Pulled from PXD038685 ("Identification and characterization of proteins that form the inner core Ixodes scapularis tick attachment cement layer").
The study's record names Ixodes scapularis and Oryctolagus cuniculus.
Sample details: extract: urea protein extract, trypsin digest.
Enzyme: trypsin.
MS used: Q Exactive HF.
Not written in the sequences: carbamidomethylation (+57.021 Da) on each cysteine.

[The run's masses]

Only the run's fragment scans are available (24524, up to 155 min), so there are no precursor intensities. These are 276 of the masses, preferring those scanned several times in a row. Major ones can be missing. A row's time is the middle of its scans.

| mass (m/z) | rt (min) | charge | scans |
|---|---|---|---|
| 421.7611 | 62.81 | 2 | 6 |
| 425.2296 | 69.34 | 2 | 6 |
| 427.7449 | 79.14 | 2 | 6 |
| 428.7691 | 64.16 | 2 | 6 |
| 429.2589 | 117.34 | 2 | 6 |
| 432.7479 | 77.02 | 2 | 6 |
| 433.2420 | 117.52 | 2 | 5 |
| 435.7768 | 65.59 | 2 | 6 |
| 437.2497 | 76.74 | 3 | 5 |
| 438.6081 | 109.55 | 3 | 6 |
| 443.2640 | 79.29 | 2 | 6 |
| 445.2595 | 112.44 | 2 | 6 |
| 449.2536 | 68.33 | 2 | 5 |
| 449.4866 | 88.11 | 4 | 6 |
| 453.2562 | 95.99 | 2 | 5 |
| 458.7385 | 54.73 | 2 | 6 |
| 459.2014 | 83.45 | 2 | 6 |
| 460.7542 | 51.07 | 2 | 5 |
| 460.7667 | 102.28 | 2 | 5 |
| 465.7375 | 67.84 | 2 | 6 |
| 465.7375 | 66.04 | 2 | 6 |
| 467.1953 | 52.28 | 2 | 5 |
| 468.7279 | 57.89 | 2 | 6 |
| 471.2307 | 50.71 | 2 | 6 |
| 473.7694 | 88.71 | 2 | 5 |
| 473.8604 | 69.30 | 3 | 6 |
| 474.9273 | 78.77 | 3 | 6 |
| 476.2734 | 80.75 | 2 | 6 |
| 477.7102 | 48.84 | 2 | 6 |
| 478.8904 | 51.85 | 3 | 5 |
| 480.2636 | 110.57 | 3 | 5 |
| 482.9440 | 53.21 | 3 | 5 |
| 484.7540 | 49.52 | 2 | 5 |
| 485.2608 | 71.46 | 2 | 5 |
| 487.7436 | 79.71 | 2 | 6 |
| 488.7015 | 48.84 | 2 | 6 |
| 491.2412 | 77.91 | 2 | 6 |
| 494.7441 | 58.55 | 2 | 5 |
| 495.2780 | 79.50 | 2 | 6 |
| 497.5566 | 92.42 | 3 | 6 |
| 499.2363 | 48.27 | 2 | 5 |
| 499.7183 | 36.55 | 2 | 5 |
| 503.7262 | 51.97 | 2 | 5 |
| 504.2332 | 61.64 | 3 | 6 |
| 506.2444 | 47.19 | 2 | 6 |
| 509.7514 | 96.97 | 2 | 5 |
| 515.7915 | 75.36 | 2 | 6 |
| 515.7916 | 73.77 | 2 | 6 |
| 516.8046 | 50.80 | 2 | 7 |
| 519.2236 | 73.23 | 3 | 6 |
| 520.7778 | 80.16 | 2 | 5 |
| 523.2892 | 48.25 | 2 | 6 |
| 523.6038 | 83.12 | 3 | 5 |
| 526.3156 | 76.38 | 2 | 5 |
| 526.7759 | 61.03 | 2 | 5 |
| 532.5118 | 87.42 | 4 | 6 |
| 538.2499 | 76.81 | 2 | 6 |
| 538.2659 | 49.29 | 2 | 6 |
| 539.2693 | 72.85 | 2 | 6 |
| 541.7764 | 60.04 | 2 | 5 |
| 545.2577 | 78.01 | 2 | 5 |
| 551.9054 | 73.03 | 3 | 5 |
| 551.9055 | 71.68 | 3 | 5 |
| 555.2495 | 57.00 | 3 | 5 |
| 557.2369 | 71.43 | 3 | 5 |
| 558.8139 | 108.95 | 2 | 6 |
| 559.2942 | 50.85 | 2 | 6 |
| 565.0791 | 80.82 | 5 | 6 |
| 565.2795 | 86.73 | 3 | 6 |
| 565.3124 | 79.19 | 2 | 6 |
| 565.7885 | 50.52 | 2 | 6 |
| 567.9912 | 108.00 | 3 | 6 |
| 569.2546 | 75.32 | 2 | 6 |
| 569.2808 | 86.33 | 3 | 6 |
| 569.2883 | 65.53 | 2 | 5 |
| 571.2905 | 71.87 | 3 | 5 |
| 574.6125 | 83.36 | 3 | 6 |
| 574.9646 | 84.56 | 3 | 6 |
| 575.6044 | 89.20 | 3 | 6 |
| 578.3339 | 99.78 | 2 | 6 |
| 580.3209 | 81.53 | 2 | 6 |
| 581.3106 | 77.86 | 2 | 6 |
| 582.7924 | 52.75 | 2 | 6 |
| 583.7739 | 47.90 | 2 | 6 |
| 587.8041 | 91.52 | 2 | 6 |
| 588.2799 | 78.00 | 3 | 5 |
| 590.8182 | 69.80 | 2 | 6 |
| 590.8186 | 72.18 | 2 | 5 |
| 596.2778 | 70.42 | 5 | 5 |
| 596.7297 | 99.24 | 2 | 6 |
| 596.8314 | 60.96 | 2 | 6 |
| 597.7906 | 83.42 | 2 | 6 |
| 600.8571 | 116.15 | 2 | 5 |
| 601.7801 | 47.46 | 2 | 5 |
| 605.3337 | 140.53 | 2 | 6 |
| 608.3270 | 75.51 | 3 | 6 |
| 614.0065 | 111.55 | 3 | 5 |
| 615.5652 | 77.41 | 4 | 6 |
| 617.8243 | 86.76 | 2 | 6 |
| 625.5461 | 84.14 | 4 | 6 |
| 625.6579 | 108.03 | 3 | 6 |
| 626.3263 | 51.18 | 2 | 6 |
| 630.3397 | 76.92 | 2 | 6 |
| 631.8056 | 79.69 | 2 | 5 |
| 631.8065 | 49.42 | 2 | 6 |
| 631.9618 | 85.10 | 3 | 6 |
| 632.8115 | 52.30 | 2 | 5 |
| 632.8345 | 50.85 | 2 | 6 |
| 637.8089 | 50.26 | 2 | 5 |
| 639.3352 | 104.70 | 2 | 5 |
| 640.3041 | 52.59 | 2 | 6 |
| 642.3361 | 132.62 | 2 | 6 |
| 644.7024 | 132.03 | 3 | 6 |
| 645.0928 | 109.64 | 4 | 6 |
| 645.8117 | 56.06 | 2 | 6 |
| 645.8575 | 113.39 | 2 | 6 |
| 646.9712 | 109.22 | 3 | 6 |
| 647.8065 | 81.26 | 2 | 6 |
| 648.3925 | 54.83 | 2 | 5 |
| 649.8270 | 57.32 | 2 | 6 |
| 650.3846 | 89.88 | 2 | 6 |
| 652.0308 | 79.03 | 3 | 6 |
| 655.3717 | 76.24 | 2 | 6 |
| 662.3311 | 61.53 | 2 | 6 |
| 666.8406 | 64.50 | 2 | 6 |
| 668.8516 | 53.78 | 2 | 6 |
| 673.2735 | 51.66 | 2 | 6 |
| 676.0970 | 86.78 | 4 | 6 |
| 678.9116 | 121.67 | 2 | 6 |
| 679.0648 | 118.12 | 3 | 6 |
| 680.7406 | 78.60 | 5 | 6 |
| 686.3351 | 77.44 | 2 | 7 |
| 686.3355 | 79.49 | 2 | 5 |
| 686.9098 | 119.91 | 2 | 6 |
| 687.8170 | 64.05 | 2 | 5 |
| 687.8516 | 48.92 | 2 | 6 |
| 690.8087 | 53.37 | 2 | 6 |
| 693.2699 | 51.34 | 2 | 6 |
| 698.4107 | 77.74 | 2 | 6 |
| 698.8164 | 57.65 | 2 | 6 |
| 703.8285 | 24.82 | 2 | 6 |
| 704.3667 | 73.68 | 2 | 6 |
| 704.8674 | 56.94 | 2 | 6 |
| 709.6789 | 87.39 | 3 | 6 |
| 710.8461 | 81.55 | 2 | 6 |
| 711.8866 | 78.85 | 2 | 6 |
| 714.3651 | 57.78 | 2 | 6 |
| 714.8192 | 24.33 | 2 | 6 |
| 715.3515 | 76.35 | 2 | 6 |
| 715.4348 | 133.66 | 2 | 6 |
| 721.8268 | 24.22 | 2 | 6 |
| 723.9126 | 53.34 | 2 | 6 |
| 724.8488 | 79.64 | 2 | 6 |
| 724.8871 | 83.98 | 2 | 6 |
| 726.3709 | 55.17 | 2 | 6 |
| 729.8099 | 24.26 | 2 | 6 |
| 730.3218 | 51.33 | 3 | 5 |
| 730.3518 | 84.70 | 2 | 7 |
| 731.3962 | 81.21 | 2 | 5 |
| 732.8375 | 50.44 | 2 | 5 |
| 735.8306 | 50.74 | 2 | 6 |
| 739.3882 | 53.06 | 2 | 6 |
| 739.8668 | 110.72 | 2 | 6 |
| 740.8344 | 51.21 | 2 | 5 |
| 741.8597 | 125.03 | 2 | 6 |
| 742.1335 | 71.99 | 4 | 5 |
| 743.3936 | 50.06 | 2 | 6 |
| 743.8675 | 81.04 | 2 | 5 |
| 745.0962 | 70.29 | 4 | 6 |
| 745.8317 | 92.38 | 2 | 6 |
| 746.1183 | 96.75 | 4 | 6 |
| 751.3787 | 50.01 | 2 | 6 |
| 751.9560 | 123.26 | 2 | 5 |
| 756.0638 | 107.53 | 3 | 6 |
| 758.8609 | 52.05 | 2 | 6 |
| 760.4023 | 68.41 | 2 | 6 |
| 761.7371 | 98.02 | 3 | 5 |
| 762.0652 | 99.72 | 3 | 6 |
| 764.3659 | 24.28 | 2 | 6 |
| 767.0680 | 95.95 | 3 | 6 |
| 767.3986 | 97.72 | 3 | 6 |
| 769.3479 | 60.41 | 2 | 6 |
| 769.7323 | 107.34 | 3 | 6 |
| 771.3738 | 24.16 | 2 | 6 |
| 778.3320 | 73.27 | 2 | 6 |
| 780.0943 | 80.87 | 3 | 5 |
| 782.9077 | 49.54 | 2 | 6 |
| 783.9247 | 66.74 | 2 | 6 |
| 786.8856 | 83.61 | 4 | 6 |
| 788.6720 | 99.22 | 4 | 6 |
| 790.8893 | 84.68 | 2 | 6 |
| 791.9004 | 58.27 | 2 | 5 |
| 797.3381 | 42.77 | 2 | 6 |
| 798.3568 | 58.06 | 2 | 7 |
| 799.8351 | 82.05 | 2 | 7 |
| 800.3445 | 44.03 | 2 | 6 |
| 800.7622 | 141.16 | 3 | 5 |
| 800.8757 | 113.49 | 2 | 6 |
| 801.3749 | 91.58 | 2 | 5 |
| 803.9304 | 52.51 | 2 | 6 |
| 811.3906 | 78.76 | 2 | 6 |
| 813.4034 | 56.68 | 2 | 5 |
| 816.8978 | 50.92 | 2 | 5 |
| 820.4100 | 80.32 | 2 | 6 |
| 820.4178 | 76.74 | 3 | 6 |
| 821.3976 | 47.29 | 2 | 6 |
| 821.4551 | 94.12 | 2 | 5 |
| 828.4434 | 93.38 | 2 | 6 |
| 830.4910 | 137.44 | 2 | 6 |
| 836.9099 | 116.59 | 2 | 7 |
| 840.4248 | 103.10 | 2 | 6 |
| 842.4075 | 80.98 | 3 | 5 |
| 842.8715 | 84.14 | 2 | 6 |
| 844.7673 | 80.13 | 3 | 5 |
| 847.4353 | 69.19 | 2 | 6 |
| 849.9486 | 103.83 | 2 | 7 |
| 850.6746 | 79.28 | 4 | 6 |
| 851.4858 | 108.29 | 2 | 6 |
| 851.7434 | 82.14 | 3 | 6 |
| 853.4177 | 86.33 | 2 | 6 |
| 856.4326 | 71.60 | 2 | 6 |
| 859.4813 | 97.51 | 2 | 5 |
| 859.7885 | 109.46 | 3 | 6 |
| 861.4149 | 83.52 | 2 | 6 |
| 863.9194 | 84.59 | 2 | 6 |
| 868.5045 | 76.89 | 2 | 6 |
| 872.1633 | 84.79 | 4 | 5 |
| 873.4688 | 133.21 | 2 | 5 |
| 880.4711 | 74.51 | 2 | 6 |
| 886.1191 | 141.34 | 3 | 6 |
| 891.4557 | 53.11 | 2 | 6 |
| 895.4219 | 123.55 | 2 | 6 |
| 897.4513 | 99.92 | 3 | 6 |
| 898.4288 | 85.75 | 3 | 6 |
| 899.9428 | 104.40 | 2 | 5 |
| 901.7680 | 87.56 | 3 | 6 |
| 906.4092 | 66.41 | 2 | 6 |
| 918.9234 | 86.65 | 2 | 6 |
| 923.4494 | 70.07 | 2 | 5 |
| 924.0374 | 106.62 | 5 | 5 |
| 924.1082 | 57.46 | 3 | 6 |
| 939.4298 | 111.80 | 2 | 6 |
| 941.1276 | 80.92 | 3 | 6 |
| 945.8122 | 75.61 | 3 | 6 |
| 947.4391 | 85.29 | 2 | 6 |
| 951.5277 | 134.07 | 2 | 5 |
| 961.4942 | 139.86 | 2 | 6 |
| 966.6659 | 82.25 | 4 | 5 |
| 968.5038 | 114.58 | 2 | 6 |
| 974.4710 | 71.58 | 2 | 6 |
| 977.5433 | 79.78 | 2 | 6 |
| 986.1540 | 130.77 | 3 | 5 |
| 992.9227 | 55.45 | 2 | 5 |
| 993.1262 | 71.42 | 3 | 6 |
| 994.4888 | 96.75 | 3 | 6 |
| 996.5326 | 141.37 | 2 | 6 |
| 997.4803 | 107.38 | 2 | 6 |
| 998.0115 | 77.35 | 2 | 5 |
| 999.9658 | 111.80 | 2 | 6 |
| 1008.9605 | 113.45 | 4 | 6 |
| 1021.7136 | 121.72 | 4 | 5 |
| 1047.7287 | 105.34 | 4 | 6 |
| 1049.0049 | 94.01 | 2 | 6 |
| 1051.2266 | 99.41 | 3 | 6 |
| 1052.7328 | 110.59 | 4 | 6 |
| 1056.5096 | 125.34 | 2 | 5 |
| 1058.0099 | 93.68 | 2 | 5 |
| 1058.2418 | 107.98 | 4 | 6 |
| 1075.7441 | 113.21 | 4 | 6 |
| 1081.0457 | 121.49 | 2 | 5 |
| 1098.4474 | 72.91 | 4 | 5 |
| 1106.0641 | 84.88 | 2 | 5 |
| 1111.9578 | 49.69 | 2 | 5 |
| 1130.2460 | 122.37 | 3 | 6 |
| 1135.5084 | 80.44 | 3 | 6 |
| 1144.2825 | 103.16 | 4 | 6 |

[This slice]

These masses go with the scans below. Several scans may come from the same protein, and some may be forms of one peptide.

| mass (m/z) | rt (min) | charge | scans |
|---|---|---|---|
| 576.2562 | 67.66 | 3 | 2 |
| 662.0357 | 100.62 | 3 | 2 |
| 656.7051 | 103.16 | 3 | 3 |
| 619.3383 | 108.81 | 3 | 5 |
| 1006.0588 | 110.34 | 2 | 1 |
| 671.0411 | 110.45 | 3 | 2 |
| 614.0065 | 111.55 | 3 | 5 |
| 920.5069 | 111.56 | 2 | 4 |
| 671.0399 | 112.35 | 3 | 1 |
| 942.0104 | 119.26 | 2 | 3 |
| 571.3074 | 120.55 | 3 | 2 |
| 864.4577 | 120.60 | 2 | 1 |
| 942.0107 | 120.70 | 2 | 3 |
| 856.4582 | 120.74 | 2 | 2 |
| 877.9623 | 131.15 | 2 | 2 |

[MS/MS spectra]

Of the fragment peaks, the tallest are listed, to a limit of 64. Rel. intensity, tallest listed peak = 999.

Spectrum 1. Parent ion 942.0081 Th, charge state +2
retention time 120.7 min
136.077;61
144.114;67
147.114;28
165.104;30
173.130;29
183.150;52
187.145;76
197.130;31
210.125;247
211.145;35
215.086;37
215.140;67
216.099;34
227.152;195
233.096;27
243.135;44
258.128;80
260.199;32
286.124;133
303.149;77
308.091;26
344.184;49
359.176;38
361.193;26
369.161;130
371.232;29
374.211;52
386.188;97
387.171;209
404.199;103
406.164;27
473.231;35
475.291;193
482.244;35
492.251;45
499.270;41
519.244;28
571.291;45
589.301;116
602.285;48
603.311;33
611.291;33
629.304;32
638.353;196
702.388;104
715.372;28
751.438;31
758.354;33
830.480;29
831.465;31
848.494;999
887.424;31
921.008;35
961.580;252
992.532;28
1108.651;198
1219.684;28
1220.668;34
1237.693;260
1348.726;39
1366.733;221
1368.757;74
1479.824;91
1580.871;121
Marked peaks:
m/z 136.077: Imm-Y
m/z 144.114: a1
m/z 147.114: y1
m/z 183.150: internal LP-CO
m/z 187.145: internal TL-CO
m/z 197.130: internal TL-H2O
m/z 211.145: internal LP
m/z 215.086: internal MT-H2O
m/z 215.140: internal TL
m/z 216.099: internal SQ
m/z 233.096: internal MT
m/z 243.135: internal LE
m/z 260.199: y2
m/z 286.124: b2-NH3
m/z 303.149: b2
m/z 344.184: internal TLE
m/z 371.232: y3-NH3
m/z 374.211: internal PIY
m/z 386.188: b3-H2O
m/z 387.171: b3-NH3
m/z 404.199: b3
m/z 406.164: internal EEF
m/z 473.231: internal TLEE
m/z 475.291: y4
m/z 492.251: internal IYSQ
m/z 499.270: b4-H2O
m/z 589.301: internal PIYSQ
m/z 629.304: b5-NH3
m/z 638.353: y5
m/z 702.388: internal PIYSQI
m/z 751.438: y6
m/z 830.480: y7-H2O
m/z 831.465: y7-NH3
m/z 848.494: y7
m/z 961.580: y8
m/z 1108.651: y9
m/z 1219.684: y10-H2O
m/z 1220.668: y10-NH3
m/z 1237.693: y10
m/z 1348.726: y11-H2O
m/z 1366.733: y11
m/z 1479.824: y12
m/z 1580.871: y13
Proposed sequence: K[+43.0058]MTLEEFLPIYSQIK - fair, 80%; or [+43.0058]-KMTLEEFLPIYSQIK - speculative, 5%
The peaks do not settle the modification site.

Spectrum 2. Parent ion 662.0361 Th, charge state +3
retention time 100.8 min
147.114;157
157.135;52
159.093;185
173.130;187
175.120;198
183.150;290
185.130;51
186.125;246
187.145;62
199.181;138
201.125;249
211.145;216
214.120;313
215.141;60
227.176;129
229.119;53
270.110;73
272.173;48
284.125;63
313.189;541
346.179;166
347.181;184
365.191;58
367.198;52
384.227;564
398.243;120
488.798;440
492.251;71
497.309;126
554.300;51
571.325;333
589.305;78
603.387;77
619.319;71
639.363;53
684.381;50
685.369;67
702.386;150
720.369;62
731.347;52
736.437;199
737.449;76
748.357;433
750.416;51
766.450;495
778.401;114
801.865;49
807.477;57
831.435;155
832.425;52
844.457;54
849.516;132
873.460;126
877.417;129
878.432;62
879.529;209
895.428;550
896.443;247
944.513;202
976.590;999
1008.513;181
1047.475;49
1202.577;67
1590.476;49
Marked peaks:
m/z 147.114: y1
m/z 313.189: b3-CH4SO
m/z 488.798: y8 2+
m/z 492.251: internal IYSQ
m/z 589.305: internal PIYSQ
m/z 603.387: y5
m/z 619.319: b5
m/z 702.386: internal PIYSQI
m/z 720.369: a6
m/z 748.357: b6
m/z 766.450: y6
m/z 831.435: b7-CH4SO
m/z 877.417: b7-H2O
m/z 879.529: y7
m/z 895.428: b7
m/z 944.513: b8-CH4SO
m/z 976.590: y8
m/z 1008.513: b8
Proposed sequence: KM[+15.9949]TLEEFLPIYSQIKK - firm, 99%

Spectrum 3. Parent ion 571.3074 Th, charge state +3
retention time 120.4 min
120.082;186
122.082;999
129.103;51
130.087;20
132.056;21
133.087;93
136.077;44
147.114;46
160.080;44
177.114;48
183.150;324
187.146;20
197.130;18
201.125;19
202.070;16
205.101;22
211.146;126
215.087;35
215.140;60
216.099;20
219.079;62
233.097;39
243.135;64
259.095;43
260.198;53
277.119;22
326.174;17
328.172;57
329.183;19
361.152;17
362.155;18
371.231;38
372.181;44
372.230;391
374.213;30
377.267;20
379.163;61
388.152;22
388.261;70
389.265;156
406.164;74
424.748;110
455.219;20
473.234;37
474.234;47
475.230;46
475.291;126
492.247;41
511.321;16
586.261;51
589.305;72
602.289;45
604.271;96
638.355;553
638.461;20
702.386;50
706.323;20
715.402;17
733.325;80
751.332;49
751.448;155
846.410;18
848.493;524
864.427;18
Marked peaks:
m/z 120.082: Imm-F
m/z 129.103: y1-H2O
m/z 130.087: y1-NH3
m/z 136.077: Imm-Y
m/z 147.114: y1
m/z 183.150: internal LP-CO
m/z 187.146: internal TL-CO
m/z 197.130: internal TL-H2O
m/z 205.101: a2
m/z 211.146: internal LP
m/z 215.087: b2-H2O
m/z 215.140: internal TL
m/z 216.099: internal SQ
m/z 233.097: b2
m/z 243.135: internal LE
m/z 259.095: internal EE
m/z 260.198: y2
m/z 277.119: internal EF
m/z 328.172: b3-H2O
m/z 329.183: internal SQI
m/z 361.152: internal YSQ-H2O
m/z 371.231: y3-NH3
m/z 372.181: internal LEE
m/z 374.213: internal PIY
m/z 379.163: internal YSQ
m/z 388.152: internal EEF-H2O
m/z 388.261: y3
m/z 406.164: internal EEF
m/z 424.748: y7 2+
m/z 475.230: b4
m/z 475.291: y4
m/z 492.247: internal IYSQ
m/z 586.261: b5-H2O
m/z 589.305: internal PIYSQ
m/z 604.271: b5
m/z 638.355: y5
m/z 702.386: internal PIYSQI
m/z 733.325: b6-H2O
m/z 751.332: b6
m/z 751.448: y6
m/z 846.410: b7-H2O
m/z 848.493: y7
m/z 864.427: b7
Proposed sequence: MTLEEFLPIYSQIK - firm, 99%

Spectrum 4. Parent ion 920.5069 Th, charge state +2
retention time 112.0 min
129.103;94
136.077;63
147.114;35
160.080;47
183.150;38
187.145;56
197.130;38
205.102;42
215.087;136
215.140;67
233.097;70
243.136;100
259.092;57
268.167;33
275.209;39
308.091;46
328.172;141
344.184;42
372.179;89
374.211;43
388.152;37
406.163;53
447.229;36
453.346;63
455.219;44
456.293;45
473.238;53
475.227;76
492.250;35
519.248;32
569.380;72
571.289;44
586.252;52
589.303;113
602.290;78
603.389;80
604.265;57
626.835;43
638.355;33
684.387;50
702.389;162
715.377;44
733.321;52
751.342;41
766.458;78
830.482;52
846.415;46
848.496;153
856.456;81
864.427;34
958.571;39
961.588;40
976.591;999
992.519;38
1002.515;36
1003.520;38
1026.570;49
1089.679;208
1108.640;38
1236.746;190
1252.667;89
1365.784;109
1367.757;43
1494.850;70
Against scan 3, this peptide measures about 128.10 Da heavier. The peaks in common include scan 3's b2, b4, b5, b6, b7 and y1. Shifted by that mass: that scan's y4 to 603.389 (y5 here), y5 to 766.458 (y6 here), y7 to 976.591 (y8 here).
Marked peaks:
m/z 129.103: y1-H2O
m/z 136.077: Imm-Y
m/z 147.114: y1
m/z 187.145: internal TL-CO
m/z 197.130: internal TL-H2O
m/z 205.102: a2
m/z 215.087: b2-H2O
m/z 215.140: internal TL
m/z 233.097: b2
m/z 243.136: internal LE
m/z 275.209: y2
m/z 328.172: b3-H2O
m/z 344.184: internal TLE
m/z 372.179: internal LEE
m/z 374.211: internal PIY
m/z 388.152: internal EEF-H2O
m/z 406.163: internal EEF
m/z 447.229: a4
m/z 475.227: b4
m/z 492.250: internal IYSQ
m/z 519.248: internal LEEF
m/z 586.252: b5-H2O
m/z 589.303: internal PIYSQ
m/z 603.389: y5
m/z 604.265: b5
m/z 702.389: internal PIYSQI
m/z 733.321: b6-H2O
m/z 751.342: b6
m/z 766.458: y6
m/z 846.415: b7-H2O
m/z 864.427: b7
m/z 958.571: y8-H2O
m/z 976.591: y8
m/z 1089.679: y9
m/z 1236.746: y10
m/z 1365.784: y11
m/z 1494.850: y12
Proposed sequence: MTLEEFLPIYSQIKK - firm, 99%
Likely also present: LATLDLAENHLTAFPEGLGDDLPALR/3 at m/z 921.49, with y5 569.380, y8 856.456, y10 1026.570, y12 1252.667

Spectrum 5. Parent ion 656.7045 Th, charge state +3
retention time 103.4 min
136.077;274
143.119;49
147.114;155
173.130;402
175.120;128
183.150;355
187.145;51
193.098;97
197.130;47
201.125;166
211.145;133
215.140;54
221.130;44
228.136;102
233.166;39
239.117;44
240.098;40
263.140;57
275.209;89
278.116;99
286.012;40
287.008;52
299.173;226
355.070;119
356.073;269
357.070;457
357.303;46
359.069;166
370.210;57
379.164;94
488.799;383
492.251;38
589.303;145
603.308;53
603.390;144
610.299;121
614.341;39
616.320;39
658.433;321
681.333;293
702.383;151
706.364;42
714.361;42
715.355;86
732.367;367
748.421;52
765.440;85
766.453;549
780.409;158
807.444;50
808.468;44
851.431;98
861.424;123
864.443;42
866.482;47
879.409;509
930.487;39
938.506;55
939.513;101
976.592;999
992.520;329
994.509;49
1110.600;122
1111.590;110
Against scan 2, this peptide measures about 15.99 Da lighter. Recurring here: that scan's y1, y5, y6, y8 and y8 2+. Shifted by that mass: scan 2's b6 to 732.367, b8 to 992.520.
Marked peaks:
m/z 136.077: Imm-Y
m/z 147.114: y1
m/z 275.209: y2
m/z 379.164: internal YSQ
m/z 488.799: y8 2+
m/z 492.251: internal IYSQ
m/z 589.303: internal PIYSQ
m/z 603.390: y5
m/z 714.361: b6-H2O
m/z 732.367: b6
m/z 766.453: y6
m/z 861.424: b7-H2O
m/z 976.592: y8
m/z 992.520: b8
Proposed sequence: KMTLEEFLPIYSQIKK - good, 90%

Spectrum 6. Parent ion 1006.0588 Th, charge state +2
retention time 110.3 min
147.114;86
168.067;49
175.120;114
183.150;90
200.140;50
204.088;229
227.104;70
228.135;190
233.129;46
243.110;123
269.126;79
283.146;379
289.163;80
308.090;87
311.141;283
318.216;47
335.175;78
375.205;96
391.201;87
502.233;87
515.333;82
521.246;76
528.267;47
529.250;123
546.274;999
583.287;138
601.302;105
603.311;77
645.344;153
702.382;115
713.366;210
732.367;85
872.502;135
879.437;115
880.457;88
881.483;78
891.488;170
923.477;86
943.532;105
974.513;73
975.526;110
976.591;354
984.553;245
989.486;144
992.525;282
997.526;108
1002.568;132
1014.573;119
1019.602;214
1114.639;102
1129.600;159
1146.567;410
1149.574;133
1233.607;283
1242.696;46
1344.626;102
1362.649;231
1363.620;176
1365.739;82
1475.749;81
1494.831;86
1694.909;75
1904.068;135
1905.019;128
Marked peaks:
m/z 147.114: y1
m/z 318.216: y2
m/z 732.367: b6
m/z 879.437: b7
m/z 974.513: b8-H2O
m/z 992.525: b8
m/z 1002.568: y8-NH3
m/z 1019.602: y8
m/z 1365.739: b11
Proposed sequence: KMTLEEFLPIYSQIK[+43.0058]K - speculative, 30%; or KMTLEEFLPIYSQIKK[+43.0058] - speculative, 10%
The peaks do not settle the modification site.

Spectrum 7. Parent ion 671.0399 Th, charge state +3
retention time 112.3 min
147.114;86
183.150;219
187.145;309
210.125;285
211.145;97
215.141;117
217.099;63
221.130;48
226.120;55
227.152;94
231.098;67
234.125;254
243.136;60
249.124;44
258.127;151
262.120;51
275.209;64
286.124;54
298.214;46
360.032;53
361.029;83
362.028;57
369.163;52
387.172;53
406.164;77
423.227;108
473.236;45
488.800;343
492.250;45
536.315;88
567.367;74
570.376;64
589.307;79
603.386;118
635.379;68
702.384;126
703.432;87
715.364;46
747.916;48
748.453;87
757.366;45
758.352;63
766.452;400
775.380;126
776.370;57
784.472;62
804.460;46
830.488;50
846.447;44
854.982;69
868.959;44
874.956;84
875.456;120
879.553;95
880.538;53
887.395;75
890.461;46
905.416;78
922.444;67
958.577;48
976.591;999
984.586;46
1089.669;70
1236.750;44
Relative to scan 5, this peptide measures about 43.01 Da heavier. The peaks in common include that scan's y1, y2, y5, y6, y8 and y8 2+. Moved by the same mass: scan 5's b6 to 775.380.
Marked peaks:
m/z 147.114: y1
m/z 183.150: internal LP-CO
m/z 187.145: internal TL-CO
m/z 211.145: internal LP
m/z 215.141: internal TL
m/z 243.136: internal LE
m/z 275.209: y2
m/z 286.124: b2-NH3
m/z 387.172: b3-NH3
m/z 406.164: internal EEF
m/z 488.800: y8 2+
m/z 492.250: internal IYSQ
m/z 589.307: internal PIYSQ
m/z 603.386: y5
m/z 702.384: internal PIYSQI
m/z 747.916: y12 2+
m/z 748.453: y6-H2O
m/z 757.366: b6-H2O
m/z 758.352: b6-NH3
m/z 766.452: y6
m/z 775.380: b6
m/z 804.460: y13 2+
m/z 854.982: y14 2+
m/z 868.959: b14 2+
m/z 905.416: b7-NH3
m/z 922.444: b7
m/z 958.577: y8-H2O
m/z 976.591: y8
m/z 1089.669: y9
m/z 1236.750: y10
Proposed sequence: [+43.0058]-KMTLEEFLPIYSQIKK - good, 90%

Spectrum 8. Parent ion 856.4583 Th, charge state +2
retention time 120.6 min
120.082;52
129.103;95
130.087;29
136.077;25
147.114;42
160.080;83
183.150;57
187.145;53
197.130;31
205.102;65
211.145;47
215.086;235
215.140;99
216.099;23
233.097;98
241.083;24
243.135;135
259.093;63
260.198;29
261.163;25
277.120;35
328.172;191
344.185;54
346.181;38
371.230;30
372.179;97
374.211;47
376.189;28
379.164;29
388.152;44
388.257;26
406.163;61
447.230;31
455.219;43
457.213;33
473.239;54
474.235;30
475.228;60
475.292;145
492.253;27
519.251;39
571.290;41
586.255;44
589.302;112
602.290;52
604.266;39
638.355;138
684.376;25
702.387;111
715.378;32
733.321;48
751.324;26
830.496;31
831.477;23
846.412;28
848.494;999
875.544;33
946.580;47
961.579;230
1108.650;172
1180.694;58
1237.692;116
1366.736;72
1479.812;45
Same neutral mass as scan 3, in a different charge state and at about the same time. Shared peaks include scan 3's b4, b5, y1, y2, y3, y4, y5 and y7.
Marked peaks:
m/z 120.082: Imm-F
m/z 129.103: y1-H2O
m/z 130.087: y1-NH3
m/z 136.077: Imm-Y
m/z 147.114: y1
m/z 183.150: internal LP-CO
m/z 187.145: internal TL-CO
m/z 197.130: internal TL-H2O
m/z 205.102: a2
m/z 211.145: internal LP
m/z 215.086: b2-H2O
m/z 215.140: internal TL
m/z 216.099: internal SQ
m/z 233.097: b2
m/z 241.083: internal EE-H2O
m/z 243.135: internal LE
m/z 259.093: internal EE
m/z 260.198: y2
m/z 261.163: internal FL
m/z 277.120: internal EF
m/z 328.172: b3-H2O
m/z 344.185: internal TLE
m/z 346.181: b3
m/z 371.230: y3-NH3
m/z 372.179: internal LEE
m/z 374.211: internal PIY
m/z 379.164: internal YSQ
m/z 388.152: internal EEF-H2O
m/z 388.257: y3
m/z 406.163: internal EEF
m/z 447.230: a4
m/z 457.213: b4-H2O
m/z 475.228: b4
m/z 475.292: y4
m/z 519.251: internal LEEF
m/z 586.255: b5-H2O
m/z 589.302: internal PIYSQ
m/z 604.266: b5
m/z 638.355: y5
m/z 702.387: internal PIYSQI
m/z 733.321: b6-H2O
m/z 831.477: y7-NH3
m/z 846.412: b7-H2O
m/z 848.494: y7
m/z 961.579: y8
m/z 1108.650: y9
m/z 1237.692: y10
m/z 1366.736: y11
m/z 1479.812: y12
Proposed sequence: MTLEEFLPIYSQIK - firm, 99%

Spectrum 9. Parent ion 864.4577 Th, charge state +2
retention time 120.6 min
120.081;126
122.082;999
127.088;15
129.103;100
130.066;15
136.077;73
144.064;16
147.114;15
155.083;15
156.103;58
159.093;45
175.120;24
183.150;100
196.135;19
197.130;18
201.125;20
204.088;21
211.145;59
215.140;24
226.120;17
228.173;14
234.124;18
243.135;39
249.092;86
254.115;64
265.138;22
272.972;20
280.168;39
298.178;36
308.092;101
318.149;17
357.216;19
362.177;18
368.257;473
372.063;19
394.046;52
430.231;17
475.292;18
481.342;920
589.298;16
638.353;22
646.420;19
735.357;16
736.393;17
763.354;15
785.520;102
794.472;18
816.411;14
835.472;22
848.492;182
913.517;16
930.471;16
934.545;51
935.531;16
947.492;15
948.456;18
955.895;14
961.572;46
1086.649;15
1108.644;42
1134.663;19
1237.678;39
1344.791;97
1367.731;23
Against scan 8, this peptide measures about 16.00 Da heavier. Recurring here: scan 8's y1, y4, y5, y7, y8, y9 and y10. Moved by the same mass: scan 8's b2 to 249.092, b3 to 362.177.
Marked peaks:
m/z 120.081: Imm-F
m/z 129.103: y1-H2O
m/z 136.077: Imm-Y
m/z 147.114: y1
m/z 249.092: b2
m/z 298.178: b3-CH4SO
m/z 362.177: b3
m/z 475.292: y4
m/z 638.353: y5
m/z 848.492: y7
m/z 961.572: y8
m/z 1108.644: y9
m/z 1237.678: y10
Proposed sequence: M[+15.9949]TLEEFLPIYSQIK - good, 90%

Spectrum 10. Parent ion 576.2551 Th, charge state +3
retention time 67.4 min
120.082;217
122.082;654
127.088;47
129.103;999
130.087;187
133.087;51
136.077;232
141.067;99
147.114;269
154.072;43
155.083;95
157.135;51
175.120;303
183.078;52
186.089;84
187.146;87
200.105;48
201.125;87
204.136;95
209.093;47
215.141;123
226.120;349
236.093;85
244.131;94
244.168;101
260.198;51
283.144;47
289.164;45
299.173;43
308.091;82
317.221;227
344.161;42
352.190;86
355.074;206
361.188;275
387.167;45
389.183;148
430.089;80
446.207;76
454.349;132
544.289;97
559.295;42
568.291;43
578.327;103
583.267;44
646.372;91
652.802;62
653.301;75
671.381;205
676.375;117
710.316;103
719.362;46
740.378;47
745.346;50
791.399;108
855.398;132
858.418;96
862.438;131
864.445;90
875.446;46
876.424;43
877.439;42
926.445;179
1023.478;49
Marked peaks:
m/z 120.082: Imm-F
m/z 129.103: y1-H2O
m/z 130.087: y1-NH3
m/z 147.114: y1
m/z 226.120: b2-H2O
m/z 244.131: b2
m/z 260.198: y2
m/z 317.221: y3
m/z 676.375: y6-CH4SO
m/z 740.378: y6
m/z 791.399: y7-CH4SO
m/z 855.398: y7
m/z 862.438: y8-CH4SO
m/z 926.445: y8
Proposed sequence: DKDM[+15.9949]GTHADFM[+15.9949]EGLK - firm, 98%

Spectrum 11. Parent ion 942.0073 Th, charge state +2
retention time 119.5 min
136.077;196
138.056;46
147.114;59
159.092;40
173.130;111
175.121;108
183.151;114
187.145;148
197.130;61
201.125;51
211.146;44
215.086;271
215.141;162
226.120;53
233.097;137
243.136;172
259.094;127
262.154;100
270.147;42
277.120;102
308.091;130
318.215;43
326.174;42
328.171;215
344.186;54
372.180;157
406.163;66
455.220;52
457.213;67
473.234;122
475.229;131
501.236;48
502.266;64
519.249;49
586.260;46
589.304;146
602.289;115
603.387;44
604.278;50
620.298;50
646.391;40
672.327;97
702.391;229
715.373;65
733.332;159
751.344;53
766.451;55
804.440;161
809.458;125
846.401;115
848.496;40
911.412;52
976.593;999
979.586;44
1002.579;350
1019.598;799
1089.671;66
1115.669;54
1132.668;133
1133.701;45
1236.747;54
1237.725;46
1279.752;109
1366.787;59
Relative to scan 4, this peptide measures about 43.00 Da heavier. The peaks in common include scan 4's b2, b4, b5, b6 and y1. Moved by the same mass: that scan's y2 to 318.215, y5 to 646.391, y6 to 809.458, y8 to 1019.598, y9 to 1132.668.
Marked peaks:
m/z 136.077: Imm-Y
m/z 147.114: y1
m/z 215.086: b2-H2O
m/z 233.097: b2
m/z 318.215: y2
m/z 326.174: internal TLE-H2O
m/z 328.171: b3-H2O
m/z 344.186: internal TLE
m/z 372.180: internal LEE
m/z 406.163: internal EEF
m/z 457.213: b4-H2O
m/z 475.229: b4
m/z 519.249: internal LEEF
m/z 586.260: b5-H2O
m/z 589.304: internal PIYSQ
m/z 604.278: b5
m/z 646.391: y5
m/z 702.391: internal PIYSQI
m/z 733.332: b6-H2O
m/z 751.344: b6
m/z 809.458: y6
m/z 1002.579: y8-NH3
m/z 1019.598: y8
m/z 1115.669: y9-NH3
m/z 1132.668: y9
m/z 1279.752: y10
Proposed sequence: MTLEEFLPIYSQIK[+43.0058]K - good, 90%

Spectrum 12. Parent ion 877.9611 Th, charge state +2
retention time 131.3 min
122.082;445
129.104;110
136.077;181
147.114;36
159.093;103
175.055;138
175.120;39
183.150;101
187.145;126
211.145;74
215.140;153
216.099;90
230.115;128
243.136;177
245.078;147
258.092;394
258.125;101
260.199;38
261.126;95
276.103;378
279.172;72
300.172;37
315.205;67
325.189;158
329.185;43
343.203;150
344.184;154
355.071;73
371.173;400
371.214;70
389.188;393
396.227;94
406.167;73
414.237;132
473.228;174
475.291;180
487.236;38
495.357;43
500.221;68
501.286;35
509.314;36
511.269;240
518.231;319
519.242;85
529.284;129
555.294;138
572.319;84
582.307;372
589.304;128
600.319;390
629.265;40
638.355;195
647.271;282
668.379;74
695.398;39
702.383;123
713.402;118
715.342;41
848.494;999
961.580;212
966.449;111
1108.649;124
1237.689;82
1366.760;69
Relative to scan 8, the neutral mass is about 43.01 Da heavier. The peaks in common include scan 8's y1, y2, y4, y5, y7, y8, y9 and y10. Moved by the same mass: scan 8's b2 to 276.103, b3 to 389.188, b4 to 518.231, b5 to 647.271.
Marked peaks:
m/z 129.104: y1-H2O
m/z 136.077: Imm-Y
m/z 147.114: y1
m/z 175.055: b1
m/z 183.150: internal LP-CO
m/z 187.145: internal TL-CO
m/z 211.145: internal LP
m/z 215.140: internal TL
m/z 216.099: internal SQ
m/z 243.136: internal LE
m/z 258.092: b2-H2O
m/z 260.199: y2
m/z 276.103: b2
m/z 329.185: internal SQI
m/z 344.184: internal TLE
m/z 371.173: b3-H2O
m/z 389.188: b3
m/z 406.167: internal EEF
m/z 473.228: internal TLEE
m/z 475.291: y4
m/z 500.221: b4-H2O
m/z 518.231: b4
m/z 589.304: internal PIYSQ
m/z 629.265: b5-H2O
m/z 638.355: y5
m/z 647.271: b5
m/z 702.383: internal PIYSQI
m/z 848.494: y7
m/z 961.580: y8
m/z 1108.649: y9
m/z 1237.689: y10
Proposed sequence: [+43.0058]-MTLEEFLPIYSQIK - good, 90%

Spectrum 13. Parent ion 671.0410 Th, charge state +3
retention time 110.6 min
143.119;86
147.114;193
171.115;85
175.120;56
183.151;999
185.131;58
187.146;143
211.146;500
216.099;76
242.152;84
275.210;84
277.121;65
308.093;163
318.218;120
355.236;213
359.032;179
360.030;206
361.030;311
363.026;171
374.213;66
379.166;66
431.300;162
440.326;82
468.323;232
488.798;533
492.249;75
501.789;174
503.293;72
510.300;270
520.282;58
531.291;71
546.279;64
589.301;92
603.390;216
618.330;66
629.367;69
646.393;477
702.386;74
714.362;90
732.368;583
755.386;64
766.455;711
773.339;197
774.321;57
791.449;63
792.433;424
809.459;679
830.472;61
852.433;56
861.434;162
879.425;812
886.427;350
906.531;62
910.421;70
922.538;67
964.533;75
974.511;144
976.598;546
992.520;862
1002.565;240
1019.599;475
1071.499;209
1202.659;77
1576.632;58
Against scan 5, the neutral mass is about 43.01 Da heavier. Recurring here: that scan's b6, b8 and y1. Moved by the same mass, divided by the ion's charge: that scan's y2 to 318.218, y5 to 646.393, y6 to 809.459, y8 to 1019.599, y8 2+ to 510.300.
Marked peaks:
m/z 147.114: y1
m/z 183.151: internal LP-CO
m/z 211.146: internal LP
m/z 216.099: internal SQ
m/z 242.152: internal QI
m/z 277.121: internal EF
m/z 318.218: y2
m/z 374.213: internal PIY
m/z 379.166: internal YSQ
m/z 431.300: y3
m/z 492.249: internal IYSQ
m/z 501.789: y8-NH3 2+
m/z 510.300: y8 2+
m/z 589.301: internal PIYSQ
m/z 629.367: y5-NH3
m/z 646.393: y5
m/z 702.386: internal PIYSQI
m/z 714.362: b6-H2O
m/z 732.368: b6
m/z 791.449: y6-H2O
m/z 792.433: y6-NH3
m/z 809.459: y6
m/z 861.434: b7-H2O
m/z 879.425: b7
m/z 922.538: y7
m/z 974.511: b8-H2O
m/z 992.520: b8
m/z 1002.565: y8-NH3
m/z 1019.599: y8
m/z 1202.659: b10
Proposed sequence: KMTLEEFLPIYSQIK[+43.0058]K - good, 90%

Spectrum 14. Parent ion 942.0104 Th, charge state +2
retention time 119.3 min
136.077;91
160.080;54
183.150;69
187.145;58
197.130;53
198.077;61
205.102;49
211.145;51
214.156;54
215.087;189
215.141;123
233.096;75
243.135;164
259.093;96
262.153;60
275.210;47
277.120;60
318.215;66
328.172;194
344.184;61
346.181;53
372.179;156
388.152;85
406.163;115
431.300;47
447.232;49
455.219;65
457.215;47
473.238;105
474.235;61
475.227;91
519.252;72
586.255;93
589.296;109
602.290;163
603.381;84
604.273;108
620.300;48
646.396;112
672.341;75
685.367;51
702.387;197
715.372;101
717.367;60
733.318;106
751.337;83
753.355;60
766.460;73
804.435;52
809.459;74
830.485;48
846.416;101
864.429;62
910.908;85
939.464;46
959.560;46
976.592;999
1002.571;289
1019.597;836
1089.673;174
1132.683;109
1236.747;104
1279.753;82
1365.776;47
The same precursor as scan 11 and at about the same time. Shared peaks include that scan's b5, b6, y2, y5, y6, y8, y9 and y10.
Marked peaks:
m/z 136.077: Imm-Y
m/z 183.150: internal LP-CO
m/z 187.145: internal TL-CO
m/z 197.130: internal TL-H2O
m/z 205.102: a2
m/z 211.145: internal LP
m/z 215.087: b2-H2O
m/z 215.141: internal TL
m/z 233.096: b2
m/z 243.135: internal LE
m/z 259.093: internal EE
m/z 277.120: internal EF
m/z 318.215: y2
m/z 328.172: b3-H2O
m/z 344.184: internal TLE
m/z 346.181: b3
m/z 372.179: internal LEE
m/z 388.152: internal EEF-H2O
m/z 406.163: internal EEF
m/z 431.300: y3
m/z 447.232: a4
m/z 457.215: b4-H2O
m/z 475.227: b4
m/z 519.252: internal LEEF
m/z 586.255: b5-H2O
m/z 604.273: b5
m/z 646.396: y5
m/z 702.387: internal PIYSQI
m/z 733.318: b6-H2O
m/z 751.337: b6
m/z 809.459: y6
m/z 846.416: b7-H2O
m/z 864.429: b7
m/z 1002.571: y8-NH3
m/z 1019.597: y8
m/z 1132.683: y9
m/z 1279.753: y10
Proposed sequence: MTLEEFLPIYSQIK[+43.0058]K - good, 90%

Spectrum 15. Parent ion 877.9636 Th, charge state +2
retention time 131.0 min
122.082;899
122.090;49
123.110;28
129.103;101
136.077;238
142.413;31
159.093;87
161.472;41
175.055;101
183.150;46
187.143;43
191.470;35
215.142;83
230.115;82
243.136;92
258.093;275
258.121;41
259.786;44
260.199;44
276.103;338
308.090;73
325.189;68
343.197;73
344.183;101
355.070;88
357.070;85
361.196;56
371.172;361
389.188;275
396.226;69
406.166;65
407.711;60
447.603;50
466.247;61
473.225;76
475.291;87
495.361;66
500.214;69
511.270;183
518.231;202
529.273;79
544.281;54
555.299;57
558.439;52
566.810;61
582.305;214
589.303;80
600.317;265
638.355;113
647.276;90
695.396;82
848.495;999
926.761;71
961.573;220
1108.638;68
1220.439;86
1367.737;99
Same precursor as scan 12 and at about the same time. Shared peaks include scan 12's b4, b5, y2, y4, y5, y7, y8 and y9.
Marked peaks:
m/z 129.103: y1-H2O
m/z 136.077: Imm-Y
m/z 175.055: b1
m/z 215.142: internal TL
m/z 243.136: internal LE
m/z 258.093: b2-H2O
m/z 260.199: y2
m/z 276.103: b2
m/z 344.183: internal TLE
m/z 361.196: a3
m/z 371.172: b3-H2O
m/z 389.188: b3
m/z 406.166: internal EEF
m/z 473.225: internal TLEE
m/z 475.291: y4
m/z 500.214: b4-H2O
m/z 518.231: b4
m/z 589.303: internal PIYSQ
m/z 638.355: y5
m/z 647.276: b5
m/z 848.495: y7
m/z 961.573: y8
m/z 1108.638: y9
Proposed sequence: [+43.0058]-MTLEEFLPIYSQIK - good, 90%

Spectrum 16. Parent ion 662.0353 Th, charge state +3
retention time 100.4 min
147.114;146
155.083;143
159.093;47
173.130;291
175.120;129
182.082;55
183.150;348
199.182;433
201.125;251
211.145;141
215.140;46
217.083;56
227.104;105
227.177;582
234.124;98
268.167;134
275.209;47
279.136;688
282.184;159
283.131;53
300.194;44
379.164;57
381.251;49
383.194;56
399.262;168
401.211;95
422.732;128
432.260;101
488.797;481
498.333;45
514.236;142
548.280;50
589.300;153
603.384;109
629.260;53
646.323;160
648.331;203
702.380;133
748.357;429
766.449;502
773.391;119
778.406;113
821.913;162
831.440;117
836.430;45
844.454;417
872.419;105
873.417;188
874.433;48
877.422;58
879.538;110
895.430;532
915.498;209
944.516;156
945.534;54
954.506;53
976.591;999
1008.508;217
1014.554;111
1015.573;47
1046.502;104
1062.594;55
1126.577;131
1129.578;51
The same precursor as scan 2 and at about the same time. Recurring here: that scan's b7, b8, y1, y5, y6, y7, y8 and y8 2+.
Marked peaks:
m/z 147.114: y1
m/z 275.209: y2
m/z 379.164: internal YSQ
m/z 488.797: y8 2+
m/z 589.300: internal PIYSQ
m/z 603.384: y5
m/z 748.357: b6
m/z 766.449: y6
m/z 877.422: b7-H2O
m/z 879.538: y7
m/z 895.430: b7
m/z 944.516: b8-CH4SO
m/z 976.591: y8
m/z 1008.508: b8
Proposed sequence: KM[+15.9949]TLEEFLPIYSQIKK - firm, 99%

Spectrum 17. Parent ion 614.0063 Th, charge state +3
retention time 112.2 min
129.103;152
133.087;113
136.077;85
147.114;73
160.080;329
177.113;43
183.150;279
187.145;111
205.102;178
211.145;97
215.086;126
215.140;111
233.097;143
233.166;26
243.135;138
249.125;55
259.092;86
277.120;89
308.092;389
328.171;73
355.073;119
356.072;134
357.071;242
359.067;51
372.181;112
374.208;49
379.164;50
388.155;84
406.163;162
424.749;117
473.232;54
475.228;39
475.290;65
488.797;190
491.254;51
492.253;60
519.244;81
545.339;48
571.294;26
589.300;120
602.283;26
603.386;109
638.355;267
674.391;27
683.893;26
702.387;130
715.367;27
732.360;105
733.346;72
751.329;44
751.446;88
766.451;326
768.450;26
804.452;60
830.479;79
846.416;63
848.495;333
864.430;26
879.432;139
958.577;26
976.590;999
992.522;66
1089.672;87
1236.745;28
Same neutral mass as scan 4, in a different charge state and at about the same time. Recurring here: scan 4's b4, b7, y1, y5, y6, y8, y9 and y10.
Marked peaks:
m/z 129.103: y1-H2O
m/z 136.077: Imm-Y
m/z 147.114: y1
m/z 205.102: a2
m/z 215.086: b2-H2O
m/z 233.097: b2
m/z 328.171: b3-H2O
m/z 372.181: internal LEE
m/z 374.208: internal PIY
m/z 379.164: internal YSQ
m/z 388.155: internal EEF-H2O
m/z 406.163: internal EEF
m/z 475.228: b4
m/z 488.797: y8 2+
m/z 545.339: y9 2+
m/z 589.300: internal PIYSQ
m/z 603.386: y5
m/z 674.391: y11-H2O 2+
m/z 702.387: internal PIYSQI
m/z 766.451: y6
m/z 846.416: b7-H2O
m/z 864.430: b7
m/z 958.577: y8-H2O
m/z 976.590: y8
m/z 1089.672: y9
m/z 1236.745: y10
Proposed sequence: MTLEEFLPIYSQIKK - firm, 99%

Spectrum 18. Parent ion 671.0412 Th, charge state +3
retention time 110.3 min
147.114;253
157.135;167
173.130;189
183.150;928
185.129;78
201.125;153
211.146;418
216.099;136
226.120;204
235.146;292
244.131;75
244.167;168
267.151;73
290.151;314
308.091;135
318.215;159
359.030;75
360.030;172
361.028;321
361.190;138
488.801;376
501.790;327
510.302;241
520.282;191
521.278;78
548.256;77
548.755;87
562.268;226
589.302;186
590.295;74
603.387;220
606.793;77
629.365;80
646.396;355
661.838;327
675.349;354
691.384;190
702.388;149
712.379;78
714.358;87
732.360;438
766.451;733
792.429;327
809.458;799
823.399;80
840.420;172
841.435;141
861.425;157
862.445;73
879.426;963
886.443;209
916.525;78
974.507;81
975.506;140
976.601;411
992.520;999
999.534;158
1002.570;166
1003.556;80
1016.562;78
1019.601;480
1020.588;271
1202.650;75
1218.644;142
Same precursor as scan 13 and at about the same time. Recurring here: that scan's b8, b10, y1, y2, y5, y6, y8 and y8 2+.
Marked peaks:
m/z 147.114: y1
m/z 318.215: y2
m/z 361.190: b3
m/z 501.790: y8-NH3 2+
m/z 510.302: y8 2+
m/z 589.302: internal PIYSQ
m/z 629.365: y5-NH3
m/z 646.396: y5
m/z 702.388: internal PIYSQI
m/z 714.358: b6-H2O
m/z 732.360: b6
m/z 792.429: y6-NH3
m/z 809.458: y6
m/z 861.425: b7-H2O
m/z 879.426: b7
m/z 974.507: b8-H2O
m/z 975.506: b8-NH3
m/z 992.520: b8
m/z 1002.570: y8-NH3
m/z 1019.601: y8
m/z 1202.650: b10
Proposed sequence: KMTLEEFLPIYSQIK[+43.0058]K - good, 90%

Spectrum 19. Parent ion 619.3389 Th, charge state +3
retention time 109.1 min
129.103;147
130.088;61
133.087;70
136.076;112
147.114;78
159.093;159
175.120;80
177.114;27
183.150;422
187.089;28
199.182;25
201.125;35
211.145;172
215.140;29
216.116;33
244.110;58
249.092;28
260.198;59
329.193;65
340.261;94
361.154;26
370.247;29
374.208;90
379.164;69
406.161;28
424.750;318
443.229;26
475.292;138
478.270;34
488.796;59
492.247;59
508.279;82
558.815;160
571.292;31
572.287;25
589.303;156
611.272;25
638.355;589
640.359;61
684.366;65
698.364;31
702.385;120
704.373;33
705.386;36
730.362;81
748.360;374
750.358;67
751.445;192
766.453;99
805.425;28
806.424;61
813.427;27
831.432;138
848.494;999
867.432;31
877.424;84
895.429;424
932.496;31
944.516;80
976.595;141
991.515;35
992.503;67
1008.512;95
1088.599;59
Relative to scan 16, this peptide measures about 128.09 Da lighter. The peaks in common include that scan's b6, b7, b8 and y1. Moved by the same mass, divided by the ion's charge: that scan's y5 to 475.292 (y4 here), y6 to 638.355 (y5 here), y7 to 751.445 (y6 here), y8 to 848.494 (y7 here), y8 2+ to 424.750 (y7 2+ here).
Marked peaks:
m/z 129.103: y1-H2O
m/z 130.088: y1-NH3
m/z 136.076: Imm-Y
m/z 147.114: y1
m/z 183.150: internal LP-CO
m/z 211.145: internal LP
m/z 215.140: internal TL
m/z 249.092: internal M[+15.9949]T
m/z 260.198: y2
m/z 361.154: internal YSQ-H2O
m/z 370.247: y3-H2O
m/z 374.208: internal PIY
m/z 379.164: internal YSQ
m/z 406.161: internal EEF
m/z 424.750: y7 2+
m/z 475.292: y4
m/z 492.247: internal IYSQ
m/z 589.303: internal PIYSQ
m/z 638.355: y5
m/z 684.366: b6-CH4SO
m/z 702.385: internal PIYSQI
m/z 748.360: b6
m/z 751.445: y6
m/z 831.432: b7-CH4SO
m/z 848.494: y7
m/z 867.432: a7
m/z 877.424: b7-H2O
m/z 895.429: b7
m/z 944.516: b8-CH4SO
m/z 1008.512: b8
Proposed sequence: KM[+15.9949]TLEEFLPIYSQIK - firm, 99%

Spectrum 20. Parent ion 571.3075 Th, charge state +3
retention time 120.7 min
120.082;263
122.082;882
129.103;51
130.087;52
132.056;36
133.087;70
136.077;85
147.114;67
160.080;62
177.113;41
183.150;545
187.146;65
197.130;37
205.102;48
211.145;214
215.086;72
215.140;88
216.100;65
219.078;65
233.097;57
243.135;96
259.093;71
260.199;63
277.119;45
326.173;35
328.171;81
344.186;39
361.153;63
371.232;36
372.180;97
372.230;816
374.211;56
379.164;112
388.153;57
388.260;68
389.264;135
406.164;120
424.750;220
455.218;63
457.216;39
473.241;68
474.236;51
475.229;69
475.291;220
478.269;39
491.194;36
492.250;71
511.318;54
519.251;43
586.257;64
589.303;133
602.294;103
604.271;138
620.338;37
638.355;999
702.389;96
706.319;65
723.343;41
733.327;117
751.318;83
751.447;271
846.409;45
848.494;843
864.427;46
Same precursor as scan 3 and at about the same time. Shared peaks include scan 3's y1, y2, y3, y4, y5, y6, y7 and y7 2+.
Marked peaks:
m/z 120.082: Imm-F
m/z 129.103: y1-H2O
m/z 130.087: y1-NH3
m/z 136.077: Imm-Y
m/z 147.114: y1
m/z 183.150: internal LP-CO
m/z 187.146: internal TL-CO
m/z 197.130: internal TL-H2O
m/z 205.102: a2
m/z 211.145: internal LP
m/z 215.086: b2-H2O
m/z 215.140: internal TL
m/z 216.100: internal SQ
m/z 233.097: b2
m/z 243.135: internal LE
m/z 259.093: internal EE
m/z 260.199: y2
m/z 277.119: internal EF
m/z 326.173: internal TLE-H2O
m/z 328.171: b3-H2O
m/z 344.186: internal TLE
m/z 361.153: internal YSQ-H2O
m/z 371.232: y3-NH3
m/z 372.180: internal LEE
m/z 374.211: internal PIY
m/z 379.164: internal YSQ
m/z 388.153: internal EEF-H2O
m/z 388.260: y3
m/z 406.164: internal EEF
m/z 424.750: y7 2+
m/z 457.216: b4-H2O
m/z 475.229: b4
m/z 475.291: y4
m/z 492.250: internal IYSQ
m/z 519.251: internal LEEF
m/z 586.257: b5-H2O
m/z 589.303: internal PIYSQ
m/z 604.271: b5
m/z 620.338: y5-H2O
m/z 638.355: y5
m/z 702.389: internal PIYSQI
m/z 733.327: b6-H2O
m/z 751.447: y6
m/z 846.409: b7-H2O
m/z 848.494: y7
m/z 864.427: b7
Proposed sequence: MTLEEFLPIYSQIK - firm, 99%

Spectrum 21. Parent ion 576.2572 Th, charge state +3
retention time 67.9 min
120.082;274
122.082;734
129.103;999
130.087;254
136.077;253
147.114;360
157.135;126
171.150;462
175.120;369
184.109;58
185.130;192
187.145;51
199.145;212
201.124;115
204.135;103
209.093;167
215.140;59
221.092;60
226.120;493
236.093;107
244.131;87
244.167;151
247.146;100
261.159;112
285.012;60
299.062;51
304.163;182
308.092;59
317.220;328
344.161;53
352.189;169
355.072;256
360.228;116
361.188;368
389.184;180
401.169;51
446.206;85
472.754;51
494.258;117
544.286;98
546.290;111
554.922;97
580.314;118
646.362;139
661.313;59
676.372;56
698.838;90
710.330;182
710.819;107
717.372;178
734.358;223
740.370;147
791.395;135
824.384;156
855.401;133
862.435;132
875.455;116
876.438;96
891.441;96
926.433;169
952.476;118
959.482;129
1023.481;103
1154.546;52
The same precursor as scan 10. The peaks in common include scan 10's b2, y1, y3, y6, y7 and y8.
Marked peaks:
m/z 120.082: Imm-F
m/z 129.103: y1-H2O
m/z 130.087: y1-NH3
m/z 147.114: y1
m/z 226.120: b2-H2O
m/z 244.131: b2
m/z 317.220: y3
m/z 401.169: b7 2+
m/z 554.922: prec-CH4SO 3+
m/z 676.372: y6-CH4SO
m/z 740.370: y6
m/z 791.395: y7-CH4SO
m/z 855.401: y7
m/z 862.435: y8-CH4SO
m/z 926.433: y8
Proposed sequence: DKDM[+15.9949]GTHADFM[+15.9949]EGLK - good, 90%

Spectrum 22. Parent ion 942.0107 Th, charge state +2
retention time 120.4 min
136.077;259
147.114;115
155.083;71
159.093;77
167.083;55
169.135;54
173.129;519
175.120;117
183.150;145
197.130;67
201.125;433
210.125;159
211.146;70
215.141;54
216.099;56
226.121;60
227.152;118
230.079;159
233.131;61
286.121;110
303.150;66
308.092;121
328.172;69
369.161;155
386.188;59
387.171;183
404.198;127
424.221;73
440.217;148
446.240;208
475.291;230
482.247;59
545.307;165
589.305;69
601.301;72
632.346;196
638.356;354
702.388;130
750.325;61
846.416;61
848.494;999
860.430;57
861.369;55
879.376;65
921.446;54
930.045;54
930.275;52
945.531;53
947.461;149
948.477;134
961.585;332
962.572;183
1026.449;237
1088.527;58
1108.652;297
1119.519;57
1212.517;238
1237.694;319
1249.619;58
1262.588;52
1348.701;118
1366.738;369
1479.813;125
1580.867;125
Relative to scan 7, this peptide measures about 128.09 Da lighter. Recurring here: that scan's y1. Moved by the same mass: scan 7's y5 to 475.291 (y4 here), y6 to 638.356 (y5 here), y8 to 848.494 (y7 here), y9 to 961.585 (y8 here), y10 to 1108.652 (y9 here).
Marked peaks:
m/z 136.077: Imm-Y
m/z 147.114: y1
m/z 183.150: internal LP-CO
m/z 197.130: internal TL-H2O
m/z 211.146: internal LP
m/z 215.141: internal TL
m/z 216.099: internal SQ
m/z 286.121: b2-NH3
m/z 303.150: b2
m/z 386.188: b3-H2O
m/z 387.171: b3-NH3
m/z 404.198: b3
m/z 475.291: y4
m/z 589.305: internal PIYSQ
m/z 638.356: y5
m/z 702.388: internal PIYSQI
m/z 848.494: y7
m/z 961.585: y8
m/z 1108.652: y9
m/z 1237.694: y10
m/z 1366.738: y11
m/z 1479.813: y12
m/z 1580.867: y13
Proposed sequence: K[+43.0058]MTLEEFLPIYSQIK - good, 85%

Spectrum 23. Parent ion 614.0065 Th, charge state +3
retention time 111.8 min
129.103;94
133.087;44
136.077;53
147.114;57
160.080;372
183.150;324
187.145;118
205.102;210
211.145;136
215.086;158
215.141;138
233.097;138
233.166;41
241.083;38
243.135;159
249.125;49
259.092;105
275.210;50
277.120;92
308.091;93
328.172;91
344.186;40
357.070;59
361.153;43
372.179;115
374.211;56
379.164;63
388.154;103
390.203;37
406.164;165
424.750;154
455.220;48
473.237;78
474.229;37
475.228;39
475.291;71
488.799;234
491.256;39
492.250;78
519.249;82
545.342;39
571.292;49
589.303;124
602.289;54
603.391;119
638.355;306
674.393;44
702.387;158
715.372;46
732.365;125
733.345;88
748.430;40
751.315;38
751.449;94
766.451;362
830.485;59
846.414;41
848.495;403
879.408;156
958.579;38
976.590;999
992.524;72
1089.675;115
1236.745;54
The same precursor as scan 17 and at about the same time. Recurring here: that scan's y1, y5, y6, y8, y8 2+, y9, y9 2+ and y10.
Marked peaks:
m/z 129.103: y1-H2O
m/z 136.077: Imm-Y
m/z 147.114: y1
m/z 205.102: a2
m/z 215.086: b2-H2O
m/z 233.097: b2
m/z 275.210: y2
m/z 328.172: b3-H2O
m/z 344.186: internal TLE
m/z 361.153: internal YSQ-H2O
m/z 372.179: internal LEE
m/z 374.211: internal PIY
m/z 379.164: internal YSQ
m/z 388.154: internal EEF-H2O
m/z 390.203: internal EFL
m/z 406.164: internal EEF
m/z 475.228: b4
m/z 488.799: y8 2+
m/z 492.250: internal IYSQ
m/z 519.249: internal LEEF
m/z 545.342: y9 2+
m/z 589.303: internal PIYSQ
m/z 603.391: y5
m/z 674.393: y11-H2O 2+
m/z 702.387: internal PIYSQI
m/z 766.451: y6
m/z 846.414: b7-H2O
m/z 958.579: y8-H2O
m/z 976.590: y8
m/z 1089.675: y9
m/z 1236.745: y10
Proposed sequence: MTLEEFLPIYSQIKK - firm, 99%

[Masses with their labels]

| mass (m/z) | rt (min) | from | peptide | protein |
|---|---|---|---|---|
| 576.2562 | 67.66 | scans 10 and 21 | DKDM[+15.9949]GTHADFM[+15.9949]EGLK | Putative myosin alkali light chain protein (A0A4D5RFL1) |
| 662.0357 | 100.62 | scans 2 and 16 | KM[+15.9949]TLEEFLPIYSQIKK | Putative myosin alkali light chain protein (A0A4D5RFL1) |
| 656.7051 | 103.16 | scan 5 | KMTLEEFLPIYSQIKK | Putative myosin alkali light chain protein (A0A4D5RFL1) |
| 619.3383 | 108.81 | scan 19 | KM[+15.9949]TLEEFLPIYSQIK | Putative myosin alkali light chain protein (A0A4D5RFL1) |
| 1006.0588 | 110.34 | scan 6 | KMTLEEFLPIYSQIK[+43.0058]K (only a guess) | Putative myosin alkali light chain protein (A0A4D5RFL1), if the peptide is right |
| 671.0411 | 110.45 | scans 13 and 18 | KMTLEEFLPIYSQIK[+43.0058]K | Putative myosin alkali light chain protein (A0A4D5RFL1) |
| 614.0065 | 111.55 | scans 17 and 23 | MTLEEFLPIYSQIKK | Putative myosin alkali light chain protein (A0A4D5RFL1) |
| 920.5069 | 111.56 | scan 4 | MTLEEFLPIYSQIKK | Putative myosin alkali light chain protein (A0A4D5RFL1) |
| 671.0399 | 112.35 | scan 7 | [+43.0058]-KMTLEEFLPIYSQIKK | Putative myosin alkali light chain protein (A0A4D5RFL1) |
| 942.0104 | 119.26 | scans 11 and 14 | MTLEEFLPIYSQIK[+43.0058]K | Putative myosin alkali light chain protein (A0A4D5RFL1) |
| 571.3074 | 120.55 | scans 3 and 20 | MTLEEFLPIYSQIK | Putative myosin alkali light chain protein (A0A4D5RFL1) |
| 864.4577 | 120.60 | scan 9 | M[+15.9949]TLEEFLPIYSQIK | Putative myosin alkali light chain protein (A0A4D5RFL1) |
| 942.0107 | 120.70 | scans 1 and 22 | K[+43.0058]MTLEEFLPIYSQIK | Putative myosin alkali light chain protein (A0A4D5RFL1) |
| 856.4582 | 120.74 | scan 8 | MTLEEFLPIYSQIK | Putative myosin alkali light chain protein (A0A4D5RFL1) |
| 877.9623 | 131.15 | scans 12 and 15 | [+43.0058]-MTLEEFLPIYSQIK | Putative myosin alkali light chain protein (A0A4D5RFL1) |

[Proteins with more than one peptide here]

- Scans 1, 2, 3, 4, 5, 7, 8, 9, 10, 11, 12, 13, 14, 15, 16, 17, 18, 19, 20, 21, 22 and 23: 5 peptides of Putative myosin alkali light chain protein (A0A4D5RFL1). These scans cover residues 61-91 of its 160 residues. Scan 6 may belong here too.